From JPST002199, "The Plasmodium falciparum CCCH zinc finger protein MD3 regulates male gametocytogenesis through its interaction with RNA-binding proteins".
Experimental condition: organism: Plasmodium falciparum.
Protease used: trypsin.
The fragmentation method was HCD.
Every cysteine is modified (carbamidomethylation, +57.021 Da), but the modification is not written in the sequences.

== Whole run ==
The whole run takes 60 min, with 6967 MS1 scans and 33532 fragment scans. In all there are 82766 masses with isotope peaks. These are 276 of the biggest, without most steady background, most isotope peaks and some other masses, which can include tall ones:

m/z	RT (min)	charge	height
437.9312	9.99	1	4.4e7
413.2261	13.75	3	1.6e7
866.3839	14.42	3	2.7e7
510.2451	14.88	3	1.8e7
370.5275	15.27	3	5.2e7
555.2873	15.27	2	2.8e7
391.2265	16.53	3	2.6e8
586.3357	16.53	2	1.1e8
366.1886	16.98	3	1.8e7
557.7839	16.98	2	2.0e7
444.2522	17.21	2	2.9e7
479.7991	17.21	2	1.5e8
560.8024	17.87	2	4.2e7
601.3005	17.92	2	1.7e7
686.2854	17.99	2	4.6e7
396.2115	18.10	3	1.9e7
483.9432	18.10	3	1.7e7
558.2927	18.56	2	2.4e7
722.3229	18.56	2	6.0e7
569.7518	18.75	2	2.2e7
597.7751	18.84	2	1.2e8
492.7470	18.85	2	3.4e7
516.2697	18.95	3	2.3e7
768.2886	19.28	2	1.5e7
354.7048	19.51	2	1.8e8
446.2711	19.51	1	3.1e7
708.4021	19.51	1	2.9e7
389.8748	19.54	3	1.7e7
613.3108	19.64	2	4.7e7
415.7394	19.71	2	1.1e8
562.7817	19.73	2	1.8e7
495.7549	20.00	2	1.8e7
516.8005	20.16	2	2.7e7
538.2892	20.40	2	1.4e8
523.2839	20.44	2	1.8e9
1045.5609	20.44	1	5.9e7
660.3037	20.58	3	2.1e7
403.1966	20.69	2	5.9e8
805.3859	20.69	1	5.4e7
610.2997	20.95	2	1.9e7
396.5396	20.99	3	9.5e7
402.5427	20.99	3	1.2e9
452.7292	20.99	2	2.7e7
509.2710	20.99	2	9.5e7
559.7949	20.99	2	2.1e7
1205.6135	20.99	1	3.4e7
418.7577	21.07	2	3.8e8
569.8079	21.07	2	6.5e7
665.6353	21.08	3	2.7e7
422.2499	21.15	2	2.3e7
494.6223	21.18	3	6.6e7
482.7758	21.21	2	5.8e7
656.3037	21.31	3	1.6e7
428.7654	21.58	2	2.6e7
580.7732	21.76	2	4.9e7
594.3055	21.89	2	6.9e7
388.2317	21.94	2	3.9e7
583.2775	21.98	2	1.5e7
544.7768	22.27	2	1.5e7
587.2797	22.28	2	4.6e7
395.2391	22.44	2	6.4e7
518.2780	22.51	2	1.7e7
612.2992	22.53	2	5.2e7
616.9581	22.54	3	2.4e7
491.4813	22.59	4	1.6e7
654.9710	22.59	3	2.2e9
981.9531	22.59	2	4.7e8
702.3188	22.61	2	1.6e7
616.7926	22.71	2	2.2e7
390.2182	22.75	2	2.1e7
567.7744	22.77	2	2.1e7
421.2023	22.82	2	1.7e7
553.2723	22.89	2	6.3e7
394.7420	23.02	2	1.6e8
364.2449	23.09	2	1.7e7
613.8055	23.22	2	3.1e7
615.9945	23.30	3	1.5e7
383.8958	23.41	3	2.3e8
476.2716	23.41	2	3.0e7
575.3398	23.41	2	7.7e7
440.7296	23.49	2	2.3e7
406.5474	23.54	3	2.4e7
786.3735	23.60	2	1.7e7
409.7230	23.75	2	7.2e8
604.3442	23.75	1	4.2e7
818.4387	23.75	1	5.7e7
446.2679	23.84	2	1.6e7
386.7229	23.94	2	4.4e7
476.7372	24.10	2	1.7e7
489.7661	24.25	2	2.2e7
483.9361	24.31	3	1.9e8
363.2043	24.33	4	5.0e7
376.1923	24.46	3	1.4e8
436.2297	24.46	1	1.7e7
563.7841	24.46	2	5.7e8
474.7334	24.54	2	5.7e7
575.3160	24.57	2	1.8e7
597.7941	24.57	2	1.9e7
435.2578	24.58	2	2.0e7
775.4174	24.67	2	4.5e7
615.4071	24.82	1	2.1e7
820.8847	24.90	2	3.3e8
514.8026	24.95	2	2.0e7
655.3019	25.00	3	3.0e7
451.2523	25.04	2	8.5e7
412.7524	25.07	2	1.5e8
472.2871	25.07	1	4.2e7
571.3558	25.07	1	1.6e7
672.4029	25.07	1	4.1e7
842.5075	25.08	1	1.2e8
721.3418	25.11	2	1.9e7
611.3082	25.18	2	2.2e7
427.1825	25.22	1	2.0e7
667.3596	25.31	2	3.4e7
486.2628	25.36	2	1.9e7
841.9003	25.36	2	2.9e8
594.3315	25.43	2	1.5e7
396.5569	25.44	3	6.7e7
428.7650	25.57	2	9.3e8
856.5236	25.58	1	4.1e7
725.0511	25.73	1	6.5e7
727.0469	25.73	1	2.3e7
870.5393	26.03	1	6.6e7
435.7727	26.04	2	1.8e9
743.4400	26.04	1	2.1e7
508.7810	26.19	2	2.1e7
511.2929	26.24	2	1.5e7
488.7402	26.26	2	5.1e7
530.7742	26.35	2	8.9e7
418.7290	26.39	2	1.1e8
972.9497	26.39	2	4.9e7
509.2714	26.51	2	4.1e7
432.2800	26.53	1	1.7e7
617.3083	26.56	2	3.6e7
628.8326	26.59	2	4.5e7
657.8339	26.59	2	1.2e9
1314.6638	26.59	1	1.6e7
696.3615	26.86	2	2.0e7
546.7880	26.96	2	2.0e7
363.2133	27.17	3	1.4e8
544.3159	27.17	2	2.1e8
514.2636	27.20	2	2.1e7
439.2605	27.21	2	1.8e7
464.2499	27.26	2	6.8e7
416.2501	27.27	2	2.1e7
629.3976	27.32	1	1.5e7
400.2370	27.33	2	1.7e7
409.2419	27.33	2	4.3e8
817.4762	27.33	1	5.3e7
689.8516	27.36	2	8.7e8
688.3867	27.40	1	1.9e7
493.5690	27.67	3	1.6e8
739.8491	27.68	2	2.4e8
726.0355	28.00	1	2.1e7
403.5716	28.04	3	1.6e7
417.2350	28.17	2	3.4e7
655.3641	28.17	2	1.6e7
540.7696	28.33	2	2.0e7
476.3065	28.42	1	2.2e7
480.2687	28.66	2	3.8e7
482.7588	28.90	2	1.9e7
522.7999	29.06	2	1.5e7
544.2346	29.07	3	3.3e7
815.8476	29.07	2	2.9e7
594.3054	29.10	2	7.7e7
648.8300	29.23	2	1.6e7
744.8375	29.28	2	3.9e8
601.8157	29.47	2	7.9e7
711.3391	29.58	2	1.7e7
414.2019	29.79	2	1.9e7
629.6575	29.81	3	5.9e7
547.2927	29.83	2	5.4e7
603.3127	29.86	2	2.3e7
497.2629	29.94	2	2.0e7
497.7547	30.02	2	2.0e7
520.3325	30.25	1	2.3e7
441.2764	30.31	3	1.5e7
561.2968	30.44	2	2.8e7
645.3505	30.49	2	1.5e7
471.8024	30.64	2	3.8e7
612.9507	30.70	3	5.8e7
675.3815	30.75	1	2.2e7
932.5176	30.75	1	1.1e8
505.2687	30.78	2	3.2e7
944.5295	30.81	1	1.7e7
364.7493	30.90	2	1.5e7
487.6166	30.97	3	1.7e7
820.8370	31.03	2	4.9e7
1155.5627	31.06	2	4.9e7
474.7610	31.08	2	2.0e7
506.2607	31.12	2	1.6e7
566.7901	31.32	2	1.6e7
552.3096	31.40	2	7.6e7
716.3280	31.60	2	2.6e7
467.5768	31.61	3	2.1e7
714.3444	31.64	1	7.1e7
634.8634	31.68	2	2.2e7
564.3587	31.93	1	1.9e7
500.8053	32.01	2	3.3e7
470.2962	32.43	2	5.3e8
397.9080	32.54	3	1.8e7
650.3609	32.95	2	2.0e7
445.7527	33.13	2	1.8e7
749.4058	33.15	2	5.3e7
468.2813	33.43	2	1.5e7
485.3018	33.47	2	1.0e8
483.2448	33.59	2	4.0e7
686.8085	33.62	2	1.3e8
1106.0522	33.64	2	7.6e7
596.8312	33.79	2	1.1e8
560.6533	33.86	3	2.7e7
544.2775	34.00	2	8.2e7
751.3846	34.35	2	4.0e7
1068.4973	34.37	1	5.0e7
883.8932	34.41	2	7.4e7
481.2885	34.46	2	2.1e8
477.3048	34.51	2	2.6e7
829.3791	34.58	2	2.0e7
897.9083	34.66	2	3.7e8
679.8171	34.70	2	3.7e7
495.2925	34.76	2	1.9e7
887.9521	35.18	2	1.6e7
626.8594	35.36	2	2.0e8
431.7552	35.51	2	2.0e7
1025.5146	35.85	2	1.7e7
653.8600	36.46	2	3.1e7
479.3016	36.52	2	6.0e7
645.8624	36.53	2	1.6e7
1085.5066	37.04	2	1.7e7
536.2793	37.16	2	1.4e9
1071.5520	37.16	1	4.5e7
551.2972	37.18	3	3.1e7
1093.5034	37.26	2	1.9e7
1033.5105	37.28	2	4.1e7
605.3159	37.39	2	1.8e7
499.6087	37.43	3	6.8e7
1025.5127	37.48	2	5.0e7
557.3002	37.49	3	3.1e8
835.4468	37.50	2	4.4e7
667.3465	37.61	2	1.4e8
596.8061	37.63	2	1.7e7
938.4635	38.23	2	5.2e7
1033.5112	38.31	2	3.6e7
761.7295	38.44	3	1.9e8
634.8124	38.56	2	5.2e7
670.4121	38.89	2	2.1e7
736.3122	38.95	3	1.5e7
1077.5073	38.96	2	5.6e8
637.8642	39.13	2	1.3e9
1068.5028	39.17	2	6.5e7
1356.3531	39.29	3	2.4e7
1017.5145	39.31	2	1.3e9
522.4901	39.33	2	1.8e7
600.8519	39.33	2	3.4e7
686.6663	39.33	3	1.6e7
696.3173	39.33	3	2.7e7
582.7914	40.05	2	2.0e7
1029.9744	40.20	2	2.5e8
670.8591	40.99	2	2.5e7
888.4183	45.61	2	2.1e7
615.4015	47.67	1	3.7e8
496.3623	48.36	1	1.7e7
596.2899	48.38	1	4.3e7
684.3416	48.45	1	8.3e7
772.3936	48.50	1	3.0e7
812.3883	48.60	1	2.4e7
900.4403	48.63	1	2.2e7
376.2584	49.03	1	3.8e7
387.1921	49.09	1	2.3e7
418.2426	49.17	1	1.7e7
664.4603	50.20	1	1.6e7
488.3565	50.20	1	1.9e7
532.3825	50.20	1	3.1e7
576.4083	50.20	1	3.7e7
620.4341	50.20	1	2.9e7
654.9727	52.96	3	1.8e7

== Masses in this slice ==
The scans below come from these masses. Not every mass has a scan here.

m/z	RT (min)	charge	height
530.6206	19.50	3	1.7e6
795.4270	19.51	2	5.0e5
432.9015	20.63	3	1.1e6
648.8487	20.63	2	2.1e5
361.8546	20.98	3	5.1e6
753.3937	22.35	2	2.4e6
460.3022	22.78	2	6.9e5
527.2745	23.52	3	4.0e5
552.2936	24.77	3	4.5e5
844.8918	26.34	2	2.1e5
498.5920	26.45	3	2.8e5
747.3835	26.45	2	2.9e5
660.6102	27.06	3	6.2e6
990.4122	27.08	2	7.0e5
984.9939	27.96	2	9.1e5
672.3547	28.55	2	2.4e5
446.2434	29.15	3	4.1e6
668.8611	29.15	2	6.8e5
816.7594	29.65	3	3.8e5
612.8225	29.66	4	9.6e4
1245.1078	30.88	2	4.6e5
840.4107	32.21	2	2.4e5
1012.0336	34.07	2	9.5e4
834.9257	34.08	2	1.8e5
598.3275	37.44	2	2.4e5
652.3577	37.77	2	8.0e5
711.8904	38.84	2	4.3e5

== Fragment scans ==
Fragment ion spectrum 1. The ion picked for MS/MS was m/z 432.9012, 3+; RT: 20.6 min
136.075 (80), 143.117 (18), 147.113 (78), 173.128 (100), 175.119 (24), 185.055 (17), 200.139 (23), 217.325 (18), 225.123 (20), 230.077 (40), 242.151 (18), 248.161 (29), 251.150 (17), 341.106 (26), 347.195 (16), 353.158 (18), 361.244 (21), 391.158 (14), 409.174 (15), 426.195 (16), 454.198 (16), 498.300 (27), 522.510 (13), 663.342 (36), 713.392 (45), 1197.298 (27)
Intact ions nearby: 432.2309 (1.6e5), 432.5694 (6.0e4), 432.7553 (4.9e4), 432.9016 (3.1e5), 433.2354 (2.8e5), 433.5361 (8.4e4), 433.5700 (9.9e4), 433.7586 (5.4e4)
Proposed peptide: LQDNINTHLTK 0.99
Assigned peaks:
147.113  y1
225.123  b2-NH3
242.151  b2
248.161  y2
353.158  int. NTH
361.244  y3
454.198  b4-NH3
498.300  y4
713.392  y6

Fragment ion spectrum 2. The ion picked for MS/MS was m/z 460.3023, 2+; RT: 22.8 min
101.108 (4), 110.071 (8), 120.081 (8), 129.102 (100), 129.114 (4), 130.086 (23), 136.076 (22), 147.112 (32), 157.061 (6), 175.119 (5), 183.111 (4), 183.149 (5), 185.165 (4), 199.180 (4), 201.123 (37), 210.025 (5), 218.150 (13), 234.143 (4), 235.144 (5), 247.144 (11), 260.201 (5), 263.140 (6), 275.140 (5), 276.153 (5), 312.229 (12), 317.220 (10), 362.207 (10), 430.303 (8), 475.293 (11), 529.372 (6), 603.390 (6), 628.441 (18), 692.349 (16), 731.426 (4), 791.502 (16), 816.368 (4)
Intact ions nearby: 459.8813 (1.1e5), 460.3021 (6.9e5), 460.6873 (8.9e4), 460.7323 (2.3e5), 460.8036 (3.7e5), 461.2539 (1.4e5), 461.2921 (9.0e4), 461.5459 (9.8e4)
Proposed peptide: KYVVLVAK 0.65 or KYVVIVAK 0.30
I/L variants: identical fragment masses.
Assigned peaks under the best match:
101.108  a1
129.102  y1-H2O
130.086  y1-NH3
136.076  imm. Y
147.112  y1
201.123  y2-NH3
218.150  y2
235.144  int. YV-CO
263.140  int. YV
275.140  b2-NH3
312.229  int. VVL
317.220  y3
362.207  int. YVV
430.303  y4
475.293  int. YVVL
529.372  y5
603.390  b5
628.441  y6
791.502  y7

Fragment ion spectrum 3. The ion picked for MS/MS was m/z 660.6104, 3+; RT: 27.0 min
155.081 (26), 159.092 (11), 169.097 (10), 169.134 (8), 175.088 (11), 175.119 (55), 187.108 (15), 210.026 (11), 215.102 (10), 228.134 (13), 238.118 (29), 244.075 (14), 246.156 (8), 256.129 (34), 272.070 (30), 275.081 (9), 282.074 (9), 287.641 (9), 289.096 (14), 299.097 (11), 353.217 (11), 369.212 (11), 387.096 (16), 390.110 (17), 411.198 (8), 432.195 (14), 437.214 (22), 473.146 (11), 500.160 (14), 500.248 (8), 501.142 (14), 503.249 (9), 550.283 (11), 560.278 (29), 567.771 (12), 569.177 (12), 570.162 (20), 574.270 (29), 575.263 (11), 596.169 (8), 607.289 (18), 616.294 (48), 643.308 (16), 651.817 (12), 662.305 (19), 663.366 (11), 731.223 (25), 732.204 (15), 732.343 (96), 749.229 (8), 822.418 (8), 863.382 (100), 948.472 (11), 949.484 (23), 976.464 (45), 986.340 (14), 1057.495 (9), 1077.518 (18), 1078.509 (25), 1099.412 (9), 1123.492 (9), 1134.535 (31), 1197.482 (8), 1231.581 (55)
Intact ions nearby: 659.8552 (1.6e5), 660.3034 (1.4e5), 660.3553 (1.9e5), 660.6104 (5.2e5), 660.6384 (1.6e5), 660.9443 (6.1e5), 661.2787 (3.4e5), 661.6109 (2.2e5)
Proposed peptide: QCDNCAPGTLMASHFDR 0.99
Assigned peaks:
155.081  int. PG
169.097  int. AP
175.119  y1
238.118  int. PGT-H2O
256.129  int. PGT
272.070  b2-NH3
275.081  int. NC
287.641  y4 2+
289.096  b2
369.212  int. PGTL
387.096  b3-NH3
390.110  int. CDN
432.195  y7 2+
437.214  y3
500.160  b4-H2O
501.142  b4-NH3
567.771  y10 2+
574.270  y4
607.289  y11-H2O 2+
616.294  y11 2+
643.308  y12-NH3 2+
651.817  y12 2+
731.223  b6-H2O
732.204  b6-NH3
732.343  y6
749.229  b6
863.382  y7
976.464  y8
986.340  b9-H2O
1077.518  y9
1134.535  y10
1231.581  y11

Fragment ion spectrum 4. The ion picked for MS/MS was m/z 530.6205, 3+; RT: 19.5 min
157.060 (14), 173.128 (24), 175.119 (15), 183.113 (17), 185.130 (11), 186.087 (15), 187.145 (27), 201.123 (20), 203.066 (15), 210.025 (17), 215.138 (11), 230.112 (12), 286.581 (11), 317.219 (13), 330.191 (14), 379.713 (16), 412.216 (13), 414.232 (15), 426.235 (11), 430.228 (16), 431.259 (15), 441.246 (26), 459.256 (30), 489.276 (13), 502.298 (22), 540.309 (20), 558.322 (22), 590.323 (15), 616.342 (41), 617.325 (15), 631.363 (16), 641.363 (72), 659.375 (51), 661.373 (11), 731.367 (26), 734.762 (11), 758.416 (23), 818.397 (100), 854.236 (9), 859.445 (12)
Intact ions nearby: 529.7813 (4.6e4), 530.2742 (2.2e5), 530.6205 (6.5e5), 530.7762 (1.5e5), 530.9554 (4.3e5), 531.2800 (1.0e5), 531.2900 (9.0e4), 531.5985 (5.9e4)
Proposed peptide: KTQTVTISDNANAVK 0.99
Assigned peaks:
173.128  int. TV-CO
183.113  int. TV-H2O
186.087  int. NA
187.145  int. TI-CO
201.123  int. TV
203.066  int. SD
215.138  int. TI
230.112  int. TQ
317.219  y3
330.191  b6 2+
414.232  y4-NH3
430.228  int. TQTV
431.259  y4
441.246  b4-H2O
459.256  b4
502.298  y5
540.309  b5-H2O
558.322  b5
616.342  y6
641.363  b6-H2O
659.375  b6
731.367  y7
818.397  y8

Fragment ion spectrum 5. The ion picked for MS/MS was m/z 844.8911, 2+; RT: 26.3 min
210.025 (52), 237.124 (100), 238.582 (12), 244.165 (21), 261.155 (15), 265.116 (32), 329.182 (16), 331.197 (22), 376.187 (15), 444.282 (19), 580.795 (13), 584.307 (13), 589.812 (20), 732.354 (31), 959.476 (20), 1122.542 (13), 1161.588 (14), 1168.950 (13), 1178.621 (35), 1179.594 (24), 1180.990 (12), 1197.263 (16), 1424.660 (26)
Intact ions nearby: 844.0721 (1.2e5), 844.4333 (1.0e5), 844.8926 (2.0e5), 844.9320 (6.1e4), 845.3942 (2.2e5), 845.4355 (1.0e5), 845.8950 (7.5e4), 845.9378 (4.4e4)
Proposed peptide: TYTSNYNINLEDNK 0.90
Assigned peaks:
237.124  a2
261.155  y2
265.116  b2
376.187  y3
732.354  y6
959.476  y8
1122.542  y9
1424.660  y12

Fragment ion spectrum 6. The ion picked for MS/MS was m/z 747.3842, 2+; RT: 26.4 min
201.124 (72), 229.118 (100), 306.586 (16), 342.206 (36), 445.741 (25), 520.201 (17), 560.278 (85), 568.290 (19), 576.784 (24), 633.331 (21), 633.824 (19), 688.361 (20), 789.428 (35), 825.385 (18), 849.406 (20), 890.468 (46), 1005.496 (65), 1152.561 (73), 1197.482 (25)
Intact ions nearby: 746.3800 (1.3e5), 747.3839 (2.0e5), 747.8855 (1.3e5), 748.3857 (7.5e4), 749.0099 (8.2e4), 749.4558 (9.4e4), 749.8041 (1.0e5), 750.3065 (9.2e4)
Proposed peptide: DIIFDTTKPSNSR 0.99
Assigned peaks:
201.124  a2
229.118  b2
342.206  b3
445.741  y8 2+
560.278  y5
576.784  y10 2+
633.331  y11 2+
789.428  y7
890.468  y8
1005.496  y9
1152.561  y10

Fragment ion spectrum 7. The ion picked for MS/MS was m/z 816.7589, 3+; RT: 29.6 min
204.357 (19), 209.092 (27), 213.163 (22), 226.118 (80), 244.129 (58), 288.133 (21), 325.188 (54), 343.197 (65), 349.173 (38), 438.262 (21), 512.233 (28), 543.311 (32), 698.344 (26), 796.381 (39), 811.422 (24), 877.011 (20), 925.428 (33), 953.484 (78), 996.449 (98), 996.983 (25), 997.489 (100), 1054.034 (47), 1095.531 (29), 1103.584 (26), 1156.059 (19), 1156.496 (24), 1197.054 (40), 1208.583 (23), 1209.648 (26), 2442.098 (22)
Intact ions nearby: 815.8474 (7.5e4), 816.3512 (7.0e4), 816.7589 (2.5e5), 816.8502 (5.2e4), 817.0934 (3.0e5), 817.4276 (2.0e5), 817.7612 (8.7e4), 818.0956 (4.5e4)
Proposed peptide: DKVLSPVDSGNKLVAEGNLYSDK 0.90
Assigned peaks:
226.118  b2-H2O
244.129  b2
325.188  b3-H2O
343.197  b3
349.173  y3
512.233  y4
543.311  b5
796.381  y7
925.428  y8
953.484  y18 2+
996.449  y9
996.983  y19 2+
1095.531  y10

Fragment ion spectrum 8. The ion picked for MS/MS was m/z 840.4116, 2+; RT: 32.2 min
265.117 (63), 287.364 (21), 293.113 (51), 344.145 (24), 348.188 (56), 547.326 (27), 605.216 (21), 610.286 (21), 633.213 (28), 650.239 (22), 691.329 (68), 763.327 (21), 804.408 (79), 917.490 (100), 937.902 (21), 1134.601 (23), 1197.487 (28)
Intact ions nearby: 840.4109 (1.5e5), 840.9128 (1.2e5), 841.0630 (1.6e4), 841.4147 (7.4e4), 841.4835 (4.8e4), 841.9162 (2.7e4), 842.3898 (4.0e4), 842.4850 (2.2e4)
Proposed peptide: YEENNIIIDDINSK 0.90
Assigned peaks:
265.117  a2
293.113  b2
344.145  int. IDD
348.188  y3
633.213  b5-NH3
650.239  b5
691.329  y6
763.327  b6
804.408  y7
917.490  y8

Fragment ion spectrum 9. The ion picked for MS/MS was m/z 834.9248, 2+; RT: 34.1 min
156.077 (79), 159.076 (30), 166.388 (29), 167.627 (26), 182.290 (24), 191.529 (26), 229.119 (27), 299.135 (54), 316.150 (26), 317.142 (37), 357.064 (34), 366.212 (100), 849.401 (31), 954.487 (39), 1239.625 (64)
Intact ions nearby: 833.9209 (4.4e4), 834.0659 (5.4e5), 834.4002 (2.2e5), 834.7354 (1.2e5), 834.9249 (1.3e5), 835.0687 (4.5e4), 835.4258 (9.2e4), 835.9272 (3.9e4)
Proposed peptide: TGASIDAVTESGLTPLH 0.90
Assigned peaks:
156.077  y1
159.076  b2
229.119  int. ID
299.135  b4-H2O
316.150  int. SID
317.142  b4
366.212  y3
954.487  y9
1239.625  y12

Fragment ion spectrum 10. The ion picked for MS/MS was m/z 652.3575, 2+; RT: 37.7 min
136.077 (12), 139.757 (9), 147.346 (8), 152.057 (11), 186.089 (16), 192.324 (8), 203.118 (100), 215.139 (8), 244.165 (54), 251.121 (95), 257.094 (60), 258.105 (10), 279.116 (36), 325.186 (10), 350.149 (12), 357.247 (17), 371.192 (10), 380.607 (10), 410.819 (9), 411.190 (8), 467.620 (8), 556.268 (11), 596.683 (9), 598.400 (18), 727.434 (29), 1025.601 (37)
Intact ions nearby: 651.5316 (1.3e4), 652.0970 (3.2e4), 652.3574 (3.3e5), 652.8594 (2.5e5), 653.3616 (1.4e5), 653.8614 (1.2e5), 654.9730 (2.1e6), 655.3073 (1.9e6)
Proposed peptide: FMANIEAGILPK 0.99
Assigned peaks:
186.089  int. AN
244.165  y2
251.121  a2
279.116  b2
350.149  b3
357.247  y3
371.192  int. IEAG
598.400  y6
727.434  y7
1025.601  y10

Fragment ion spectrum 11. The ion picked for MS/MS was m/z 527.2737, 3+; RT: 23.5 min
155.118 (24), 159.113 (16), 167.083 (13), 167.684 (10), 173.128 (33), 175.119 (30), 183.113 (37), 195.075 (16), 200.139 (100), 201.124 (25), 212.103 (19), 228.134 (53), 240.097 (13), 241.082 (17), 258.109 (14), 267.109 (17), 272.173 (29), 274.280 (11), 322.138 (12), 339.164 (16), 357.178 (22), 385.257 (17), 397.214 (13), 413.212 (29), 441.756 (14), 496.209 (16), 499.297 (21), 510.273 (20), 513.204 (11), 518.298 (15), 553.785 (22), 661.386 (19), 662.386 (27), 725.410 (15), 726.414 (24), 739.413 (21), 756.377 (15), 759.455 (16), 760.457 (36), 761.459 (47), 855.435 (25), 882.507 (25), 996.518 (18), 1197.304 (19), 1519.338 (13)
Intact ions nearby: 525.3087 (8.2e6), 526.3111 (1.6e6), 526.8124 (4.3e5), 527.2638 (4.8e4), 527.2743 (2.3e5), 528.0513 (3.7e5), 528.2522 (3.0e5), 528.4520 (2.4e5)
Proposed peptide: NIEVQEQVNLHEK 0.70
Assigned peaks:
200.139  a2
228.134  b2
339.164  b3-H2O
357.178  b3
413.212  y3
553.785  y9-H2O 2+
739.413  y6
996.518  y8

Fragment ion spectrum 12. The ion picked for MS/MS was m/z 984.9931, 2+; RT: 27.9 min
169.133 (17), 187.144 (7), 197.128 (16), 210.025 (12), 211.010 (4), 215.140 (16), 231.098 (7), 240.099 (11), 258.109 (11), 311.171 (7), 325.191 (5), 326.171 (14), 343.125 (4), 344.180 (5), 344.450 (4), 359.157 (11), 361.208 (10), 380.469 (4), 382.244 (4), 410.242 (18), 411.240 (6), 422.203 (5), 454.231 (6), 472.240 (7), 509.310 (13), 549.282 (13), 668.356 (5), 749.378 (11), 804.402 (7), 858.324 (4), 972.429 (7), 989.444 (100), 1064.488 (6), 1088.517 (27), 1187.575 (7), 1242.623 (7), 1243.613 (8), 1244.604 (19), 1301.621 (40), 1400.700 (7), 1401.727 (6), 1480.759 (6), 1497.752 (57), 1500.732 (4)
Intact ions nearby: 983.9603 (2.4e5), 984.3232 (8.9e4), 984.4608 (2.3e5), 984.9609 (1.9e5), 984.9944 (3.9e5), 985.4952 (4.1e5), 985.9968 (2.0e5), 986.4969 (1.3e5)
Proposed peptide: LTEQPVGGVVPNNDCITR 0.99
Assigned peaks:
187.144  a2
197.128  b2-H2O
215.140  b2
231.098  int. TE
240.099  int. EQ-H2O
258.109  int. EQ
311.171  int. VPN
326.171  b3-H2O
344.180  b3
359.157  int. TEQ
410.242  int. VVPN
454.231  b4-H2O
472.240  b4
509.310  int. PVGGVV
549.282  y4
668.356  b6
749.378  y14 2+
804.402  y15-H2O 2+
972.429  y8-NH3
989.444  y8
1088.517  y9
1187.575  y10
1244.604  y11
1301.621  y12
1400.700  y13
1497.752  y14

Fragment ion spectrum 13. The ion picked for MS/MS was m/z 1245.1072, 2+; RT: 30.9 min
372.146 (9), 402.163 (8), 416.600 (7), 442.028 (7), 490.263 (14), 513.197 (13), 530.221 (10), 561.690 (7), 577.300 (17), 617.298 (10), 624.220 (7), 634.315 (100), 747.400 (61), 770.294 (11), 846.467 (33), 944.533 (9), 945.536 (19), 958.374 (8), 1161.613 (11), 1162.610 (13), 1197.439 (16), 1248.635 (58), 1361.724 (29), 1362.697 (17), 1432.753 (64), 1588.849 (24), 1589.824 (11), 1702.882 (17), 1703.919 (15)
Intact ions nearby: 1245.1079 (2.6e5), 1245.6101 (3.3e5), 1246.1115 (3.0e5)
Proposed peptide: DATNQEQNGVALSSEVVIGSGNTAK 0.99
Assigned peaks:
402.163  b4
490.263  y5
513.197  b5-NH3
530.221  b5
577.300  y6
617.298  y7-NH3
634.315  y7
747.400  y8
770.294  b7-NH3
846.467  y9
945.536  y10
958.374  b9
1161.613  y12
1162.610  y12 iso1
1248.635  y13
1361.724  y14
1432.753  y15
1588.849  y17
1702.882  y18

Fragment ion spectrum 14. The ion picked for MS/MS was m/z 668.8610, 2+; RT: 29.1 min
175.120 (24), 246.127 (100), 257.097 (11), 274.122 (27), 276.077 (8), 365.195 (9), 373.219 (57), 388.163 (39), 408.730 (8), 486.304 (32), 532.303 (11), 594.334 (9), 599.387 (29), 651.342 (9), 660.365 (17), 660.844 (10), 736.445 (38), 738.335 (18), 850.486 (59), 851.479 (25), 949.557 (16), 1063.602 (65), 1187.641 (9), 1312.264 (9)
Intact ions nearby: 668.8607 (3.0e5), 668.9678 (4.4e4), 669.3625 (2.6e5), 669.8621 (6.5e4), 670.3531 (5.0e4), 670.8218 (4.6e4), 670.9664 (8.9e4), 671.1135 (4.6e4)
Proposed peptide: CINVNHILPTR 0.99
Assigned peaks:
175.120  y1
246.127  a2
274.122  b2
365.195  int. NHI
373.219  y3
388.163  b3
486.304  y4
532.303  y9 2+
599.387  y5
736.445  y6
738.335  b6
850.486  y7
949.557  y8
1063.602  y9

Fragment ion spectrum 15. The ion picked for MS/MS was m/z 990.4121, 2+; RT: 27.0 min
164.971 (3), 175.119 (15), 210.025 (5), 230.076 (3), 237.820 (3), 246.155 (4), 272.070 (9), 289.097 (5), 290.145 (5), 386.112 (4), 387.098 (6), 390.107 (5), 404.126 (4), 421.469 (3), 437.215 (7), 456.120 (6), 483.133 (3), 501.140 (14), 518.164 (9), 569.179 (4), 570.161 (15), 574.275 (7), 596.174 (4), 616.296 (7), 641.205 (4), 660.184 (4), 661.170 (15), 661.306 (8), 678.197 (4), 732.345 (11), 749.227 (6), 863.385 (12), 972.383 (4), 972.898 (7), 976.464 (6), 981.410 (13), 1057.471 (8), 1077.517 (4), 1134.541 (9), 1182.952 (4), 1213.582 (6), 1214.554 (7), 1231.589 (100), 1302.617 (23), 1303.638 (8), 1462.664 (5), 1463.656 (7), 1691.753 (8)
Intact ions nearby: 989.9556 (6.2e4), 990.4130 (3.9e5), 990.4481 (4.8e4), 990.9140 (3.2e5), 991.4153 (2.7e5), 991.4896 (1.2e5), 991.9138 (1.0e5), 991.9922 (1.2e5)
The same neutral mass as scan 3, in a different charge state and at about the same time. Recurring here: that scan's y4, y6, y7, y8, y9, y10, y11 and y11 2+.
Proposed peptide: QCDNCAPGTLMASHFDR 0.99
Assigned peaks:
175.119  y1
230.076  int. DN
272.070  b2-NH3
289.097  b2
290.145  y2
386.112  b3-H2O
387.098  b3-NH3
390.107  int. CDN
404.126  b3
437.215  y3
501.140  b4-NH3
518.164  b4
574.275  y4
616.296  y11 2+
660.184  b5-H2O
661.170  b5-NH3
661.306  y5
678.197  b5
732.345  y6
749.227  b6
863.385  y7
976.464  y8
981.410  parent-H2O 2+
1077.517  y9
1134.541  y10
1213.582  y11-H2O
1214.554  y11-NH3
1231.589  y11
1302.617  y12
1462.664  y13
1463.656  y13 iso1
1691.753  y15

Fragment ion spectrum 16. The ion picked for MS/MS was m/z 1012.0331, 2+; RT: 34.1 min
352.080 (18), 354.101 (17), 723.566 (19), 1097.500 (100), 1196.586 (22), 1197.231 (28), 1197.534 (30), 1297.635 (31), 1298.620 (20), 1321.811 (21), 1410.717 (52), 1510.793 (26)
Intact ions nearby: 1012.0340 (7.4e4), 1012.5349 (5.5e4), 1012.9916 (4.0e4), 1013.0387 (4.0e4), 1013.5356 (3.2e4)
Proposed peptide: SIKNAVITVPAYFNDSQR 0.60
Assigned peaks:
1097.500  y9
1196.586  y10
1297.635  y11
1410.717  y12

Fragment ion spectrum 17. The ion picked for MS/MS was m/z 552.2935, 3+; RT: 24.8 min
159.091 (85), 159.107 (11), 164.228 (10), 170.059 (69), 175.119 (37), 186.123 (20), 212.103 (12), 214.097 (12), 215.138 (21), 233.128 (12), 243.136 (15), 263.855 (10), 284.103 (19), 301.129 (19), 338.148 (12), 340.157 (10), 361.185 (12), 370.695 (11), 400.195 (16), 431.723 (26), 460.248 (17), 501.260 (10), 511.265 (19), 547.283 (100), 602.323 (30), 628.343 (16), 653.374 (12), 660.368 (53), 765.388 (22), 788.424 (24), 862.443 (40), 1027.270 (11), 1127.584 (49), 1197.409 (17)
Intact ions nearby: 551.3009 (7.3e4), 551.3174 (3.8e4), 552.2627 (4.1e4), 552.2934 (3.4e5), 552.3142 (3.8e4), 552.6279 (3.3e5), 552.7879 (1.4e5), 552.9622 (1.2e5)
Proposed peptide: WNVKPNQQISVGER 0.99
Assigned peaks:
159.091  imm. W
175.119  y1
212.103  int. PN
284.103  b2-NH3
301.129  b2
361.185  y3
400.195  b3
460.248  y4
511.265  b4-NH3
547.283  y5
628.343  y11 2+
660.368  y6
788.424  y7
1127.584  y10

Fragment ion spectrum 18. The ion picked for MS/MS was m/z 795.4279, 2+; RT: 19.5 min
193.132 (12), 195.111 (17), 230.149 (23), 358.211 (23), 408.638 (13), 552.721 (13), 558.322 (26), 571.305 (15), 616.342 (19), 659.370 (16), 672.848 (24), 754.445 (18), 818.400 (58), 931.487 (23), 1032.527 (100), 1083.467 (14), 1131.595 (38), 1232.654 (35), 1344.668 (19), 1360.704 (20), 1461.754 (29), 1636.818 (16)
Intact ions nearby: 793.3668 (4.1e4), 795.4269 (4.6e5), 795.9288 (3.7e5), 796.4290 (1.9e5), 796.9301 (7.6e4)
Same neutral mass as scan 4, in a different charge state and at about the same time. Recurring here: that scan's b5, b6, y6 and y8.
Proposed peptide: KTQTVTISDNANAVK 0.99
Assigned peaks:
230.149  b2
358.211  b3
558.322  b5
571.305  b11-H2O 2+
616.342  y6
659.370  b6
672.848  b13 2+
754.445  b7-H2O
818.400  y8
931.487  y9
1032.527  y10
1131.595  y11
1232.654  y12
1344.668  b13
1360.704  y13
1461.754  y14

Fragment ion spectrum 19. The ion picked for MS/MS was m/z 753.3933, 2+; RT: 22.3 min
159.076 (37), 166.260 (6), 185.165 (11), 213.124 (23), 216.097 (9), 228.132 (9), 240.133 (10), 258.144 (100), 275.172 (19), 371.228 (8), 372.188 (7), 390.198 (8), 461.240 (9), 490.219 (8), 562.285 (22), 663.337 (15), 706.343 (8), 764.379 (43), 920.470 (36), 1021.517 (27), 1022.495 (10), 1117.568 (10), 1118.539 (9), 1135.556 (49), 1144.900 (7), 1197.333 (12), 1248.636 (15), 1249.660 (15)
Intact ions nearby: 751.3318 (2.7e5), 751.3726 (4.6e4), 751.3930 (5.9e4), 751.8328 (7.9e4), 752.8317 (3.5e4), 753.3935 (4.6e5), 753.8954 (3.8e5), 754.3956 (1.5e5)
Proposed peptide: SAVINTGVTTTADQK 0.99
Assigned peaks:
159.076  b2
216.097  int. NT
228.132  int. IN
240.133  b3-H2O
258.144  b3
275.172  y2
371.228  b4
372.188  y3-H2O
390.198  y3
461.240  y4
562.285  y5
663.337  y6
764.379  y7
920.470  y9
1021.517  y10
1117.568  y11-H2O
1118.539  y11-NH3
1135.556  y11
1248.636  y12

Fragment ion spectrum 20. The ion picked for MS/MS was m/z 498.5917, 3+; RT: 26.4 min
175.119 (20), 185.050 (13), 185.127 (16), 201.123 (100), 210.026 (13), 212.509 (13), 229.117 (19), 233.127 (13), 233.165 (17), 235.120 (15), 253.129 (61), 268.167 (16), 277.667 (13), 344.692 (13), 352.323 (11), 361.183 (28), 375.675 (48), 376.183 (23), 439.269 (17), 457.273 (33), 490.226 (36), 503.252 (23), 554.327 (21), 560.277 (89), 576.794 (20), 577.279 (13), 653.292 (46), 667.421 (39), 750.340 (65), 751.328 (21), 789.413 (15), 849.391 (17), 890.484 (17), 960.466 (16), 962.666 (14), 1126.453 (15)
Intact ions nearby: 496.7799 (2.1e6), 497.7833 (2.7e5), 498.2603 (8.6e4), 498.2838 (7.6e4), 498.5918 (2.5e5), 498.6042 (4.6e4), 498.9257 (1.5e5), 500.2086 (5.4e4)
Same neutral mass as scan 6, in a different charge state and at about the same time. The peaks in common include that scan's b2, y5, y7, y8 and y10 2+.
Proposed peptide: DIIFDTTKPSNSR 0.99
Assigned peaks:
175.119  y1
201.123  a2
229.117  b2
344.692  y6 2+
503.252  y9 2+
560.277  y5
576.794  y10 2+
789.413  y7
890.484  y8

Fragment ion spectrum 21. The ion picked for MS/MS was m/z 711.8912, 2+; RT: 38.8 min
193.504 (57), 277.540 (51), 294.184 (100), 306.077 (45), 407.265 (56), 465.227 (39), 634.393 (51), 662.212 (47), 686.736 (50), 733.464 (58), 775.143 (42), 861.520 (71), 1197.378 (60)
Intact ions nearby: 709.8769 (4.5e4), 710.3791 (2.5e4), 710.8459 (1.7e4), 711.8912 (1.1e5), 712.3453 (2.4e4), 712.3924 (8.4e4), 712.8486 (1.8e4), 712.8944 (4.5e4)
Proposed peptide: GLNNYQVNLLFK 0.90
Assigned peaks:
294.184  y2
407.265  y3
634.393  y5
733.464  y6
861.520  y7

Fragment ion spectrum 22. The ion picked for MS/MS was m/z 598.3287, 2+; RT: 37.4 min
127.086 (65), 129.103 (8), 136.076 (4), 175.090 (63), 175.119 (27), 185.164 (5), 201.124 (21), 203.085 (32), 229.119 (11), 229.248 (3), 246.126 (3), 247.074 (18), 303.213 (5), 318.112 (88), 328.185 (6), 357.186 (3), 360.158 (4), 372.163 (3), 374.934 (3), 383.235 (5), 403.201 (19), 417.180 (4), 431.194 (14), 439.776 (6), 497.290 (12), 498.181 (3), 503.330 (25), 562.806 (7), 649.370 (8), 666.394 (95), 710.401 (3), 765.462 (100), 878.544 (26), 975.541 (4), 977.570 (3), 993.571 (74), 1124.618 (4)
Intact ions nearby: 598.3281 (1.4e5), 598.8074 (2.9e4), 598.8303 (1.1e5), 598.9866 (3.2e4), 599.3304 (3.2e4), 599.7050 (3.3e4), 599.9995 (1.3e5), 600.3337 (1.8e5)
Proposed peptide: AMDIVYSLKR 0.99
Assigned peaks:
136.076  imm. Y
175.090  a2
175.119  y1
201.124  int. SL
203.085  b2
229.119  int. DI
247.074  int. MD
303.213  y2
318.112  b3
328.185  int. DIV
360.158  int. MDI
383.235  y6 2+
403.201  a4
431.194  b4
439.776  y7 2+
497.290  y8 2+
503.330  y4
562.806  y9 2+
649.370  y5-NH3
666.394  y5
765.462  y6
878.544  y7
993.571  y8
1124.618  y9

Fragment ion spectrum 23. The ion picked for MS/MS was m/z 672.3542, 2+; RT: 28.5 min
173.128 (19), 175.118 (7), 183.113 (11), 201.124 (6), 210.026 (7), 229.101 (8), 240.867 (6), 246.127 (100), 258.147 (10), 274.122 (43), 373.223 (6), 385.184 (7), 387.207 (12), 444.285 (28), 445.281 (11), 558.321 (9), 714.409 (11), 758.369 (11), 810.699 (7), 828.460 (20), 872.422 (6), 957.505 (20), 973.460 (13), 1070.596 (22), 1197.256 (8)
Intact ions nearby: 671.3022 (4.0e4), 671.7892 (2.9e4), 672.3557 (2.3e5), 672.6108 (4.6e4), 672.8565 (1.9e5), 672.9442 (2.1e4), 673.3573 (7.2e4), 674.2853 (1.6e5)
Proposed peptide: CLLENGVNPSIK 0.99
Assigned peaks:
173.128  int. SI-CO
183.113  int. SI-H2O
201.124  int. SI
246.127  a2
274.122  b2
385.184  int. NGVN
387.207  b3
444.285  y4
558.321  y5
714.409  y7
828.460  y8
957.505  y9
1070.596  y10

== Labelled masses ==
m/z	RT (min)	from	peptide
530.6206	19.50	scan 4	KTQTVTISDNANAVK
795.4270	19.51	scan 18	KTQTVTISDNANAVK
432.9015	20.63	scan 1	LQDNINTHLTK
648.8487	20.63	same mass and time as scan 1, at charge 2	LQDNINTHLTK
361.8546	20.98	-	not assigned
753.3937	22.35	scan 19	SAVINTGVTTTADQK
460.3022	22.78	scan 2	KYVVLVAK (I or L uncertain)
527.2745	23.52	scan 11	NIEVQEQVNLHEK (uncertain)
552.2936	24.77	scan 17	WNVKPNQQISVGER
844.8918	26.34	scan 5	TYTSNYNINLEDNK
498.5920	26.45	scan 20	DIIFDTTKPSNSR
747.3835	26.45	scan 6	DIIFDTTKPSNSR
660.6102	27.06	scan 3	QCDNCAPGTLMASHFDR
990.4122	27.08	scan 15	QCDNCAPGTLMASHFDR
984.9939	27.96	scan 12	LTEQPVGGVVPNNDCITR
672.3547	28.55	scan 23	CLLENGVNPSIK
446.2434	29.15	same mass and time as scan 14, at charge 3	CINVNHILPTR
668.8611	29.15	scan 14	CINVNHILPTR
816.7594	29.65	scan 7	DKVLSPVDSGNKLVAEGNLYSDK
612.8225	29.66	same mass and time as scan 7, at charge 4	DKVLSPVDSGNKLVAEGNLYSDK
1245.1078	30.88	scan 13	DATNQEQNGVALSSEVVIGSGNTAK
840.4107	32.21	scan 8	YEENNIIIDDINSK
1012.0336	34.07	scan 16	SIKNAVITVPAYFNDSQR (uncertain)
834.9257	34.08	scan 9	TGASIDAVTESGLTPLH
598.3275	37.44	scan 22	AMDIVYSLKR
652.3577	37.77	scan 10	FMANIEAGILPK
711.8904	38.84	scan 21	GLNNYQVNLLFK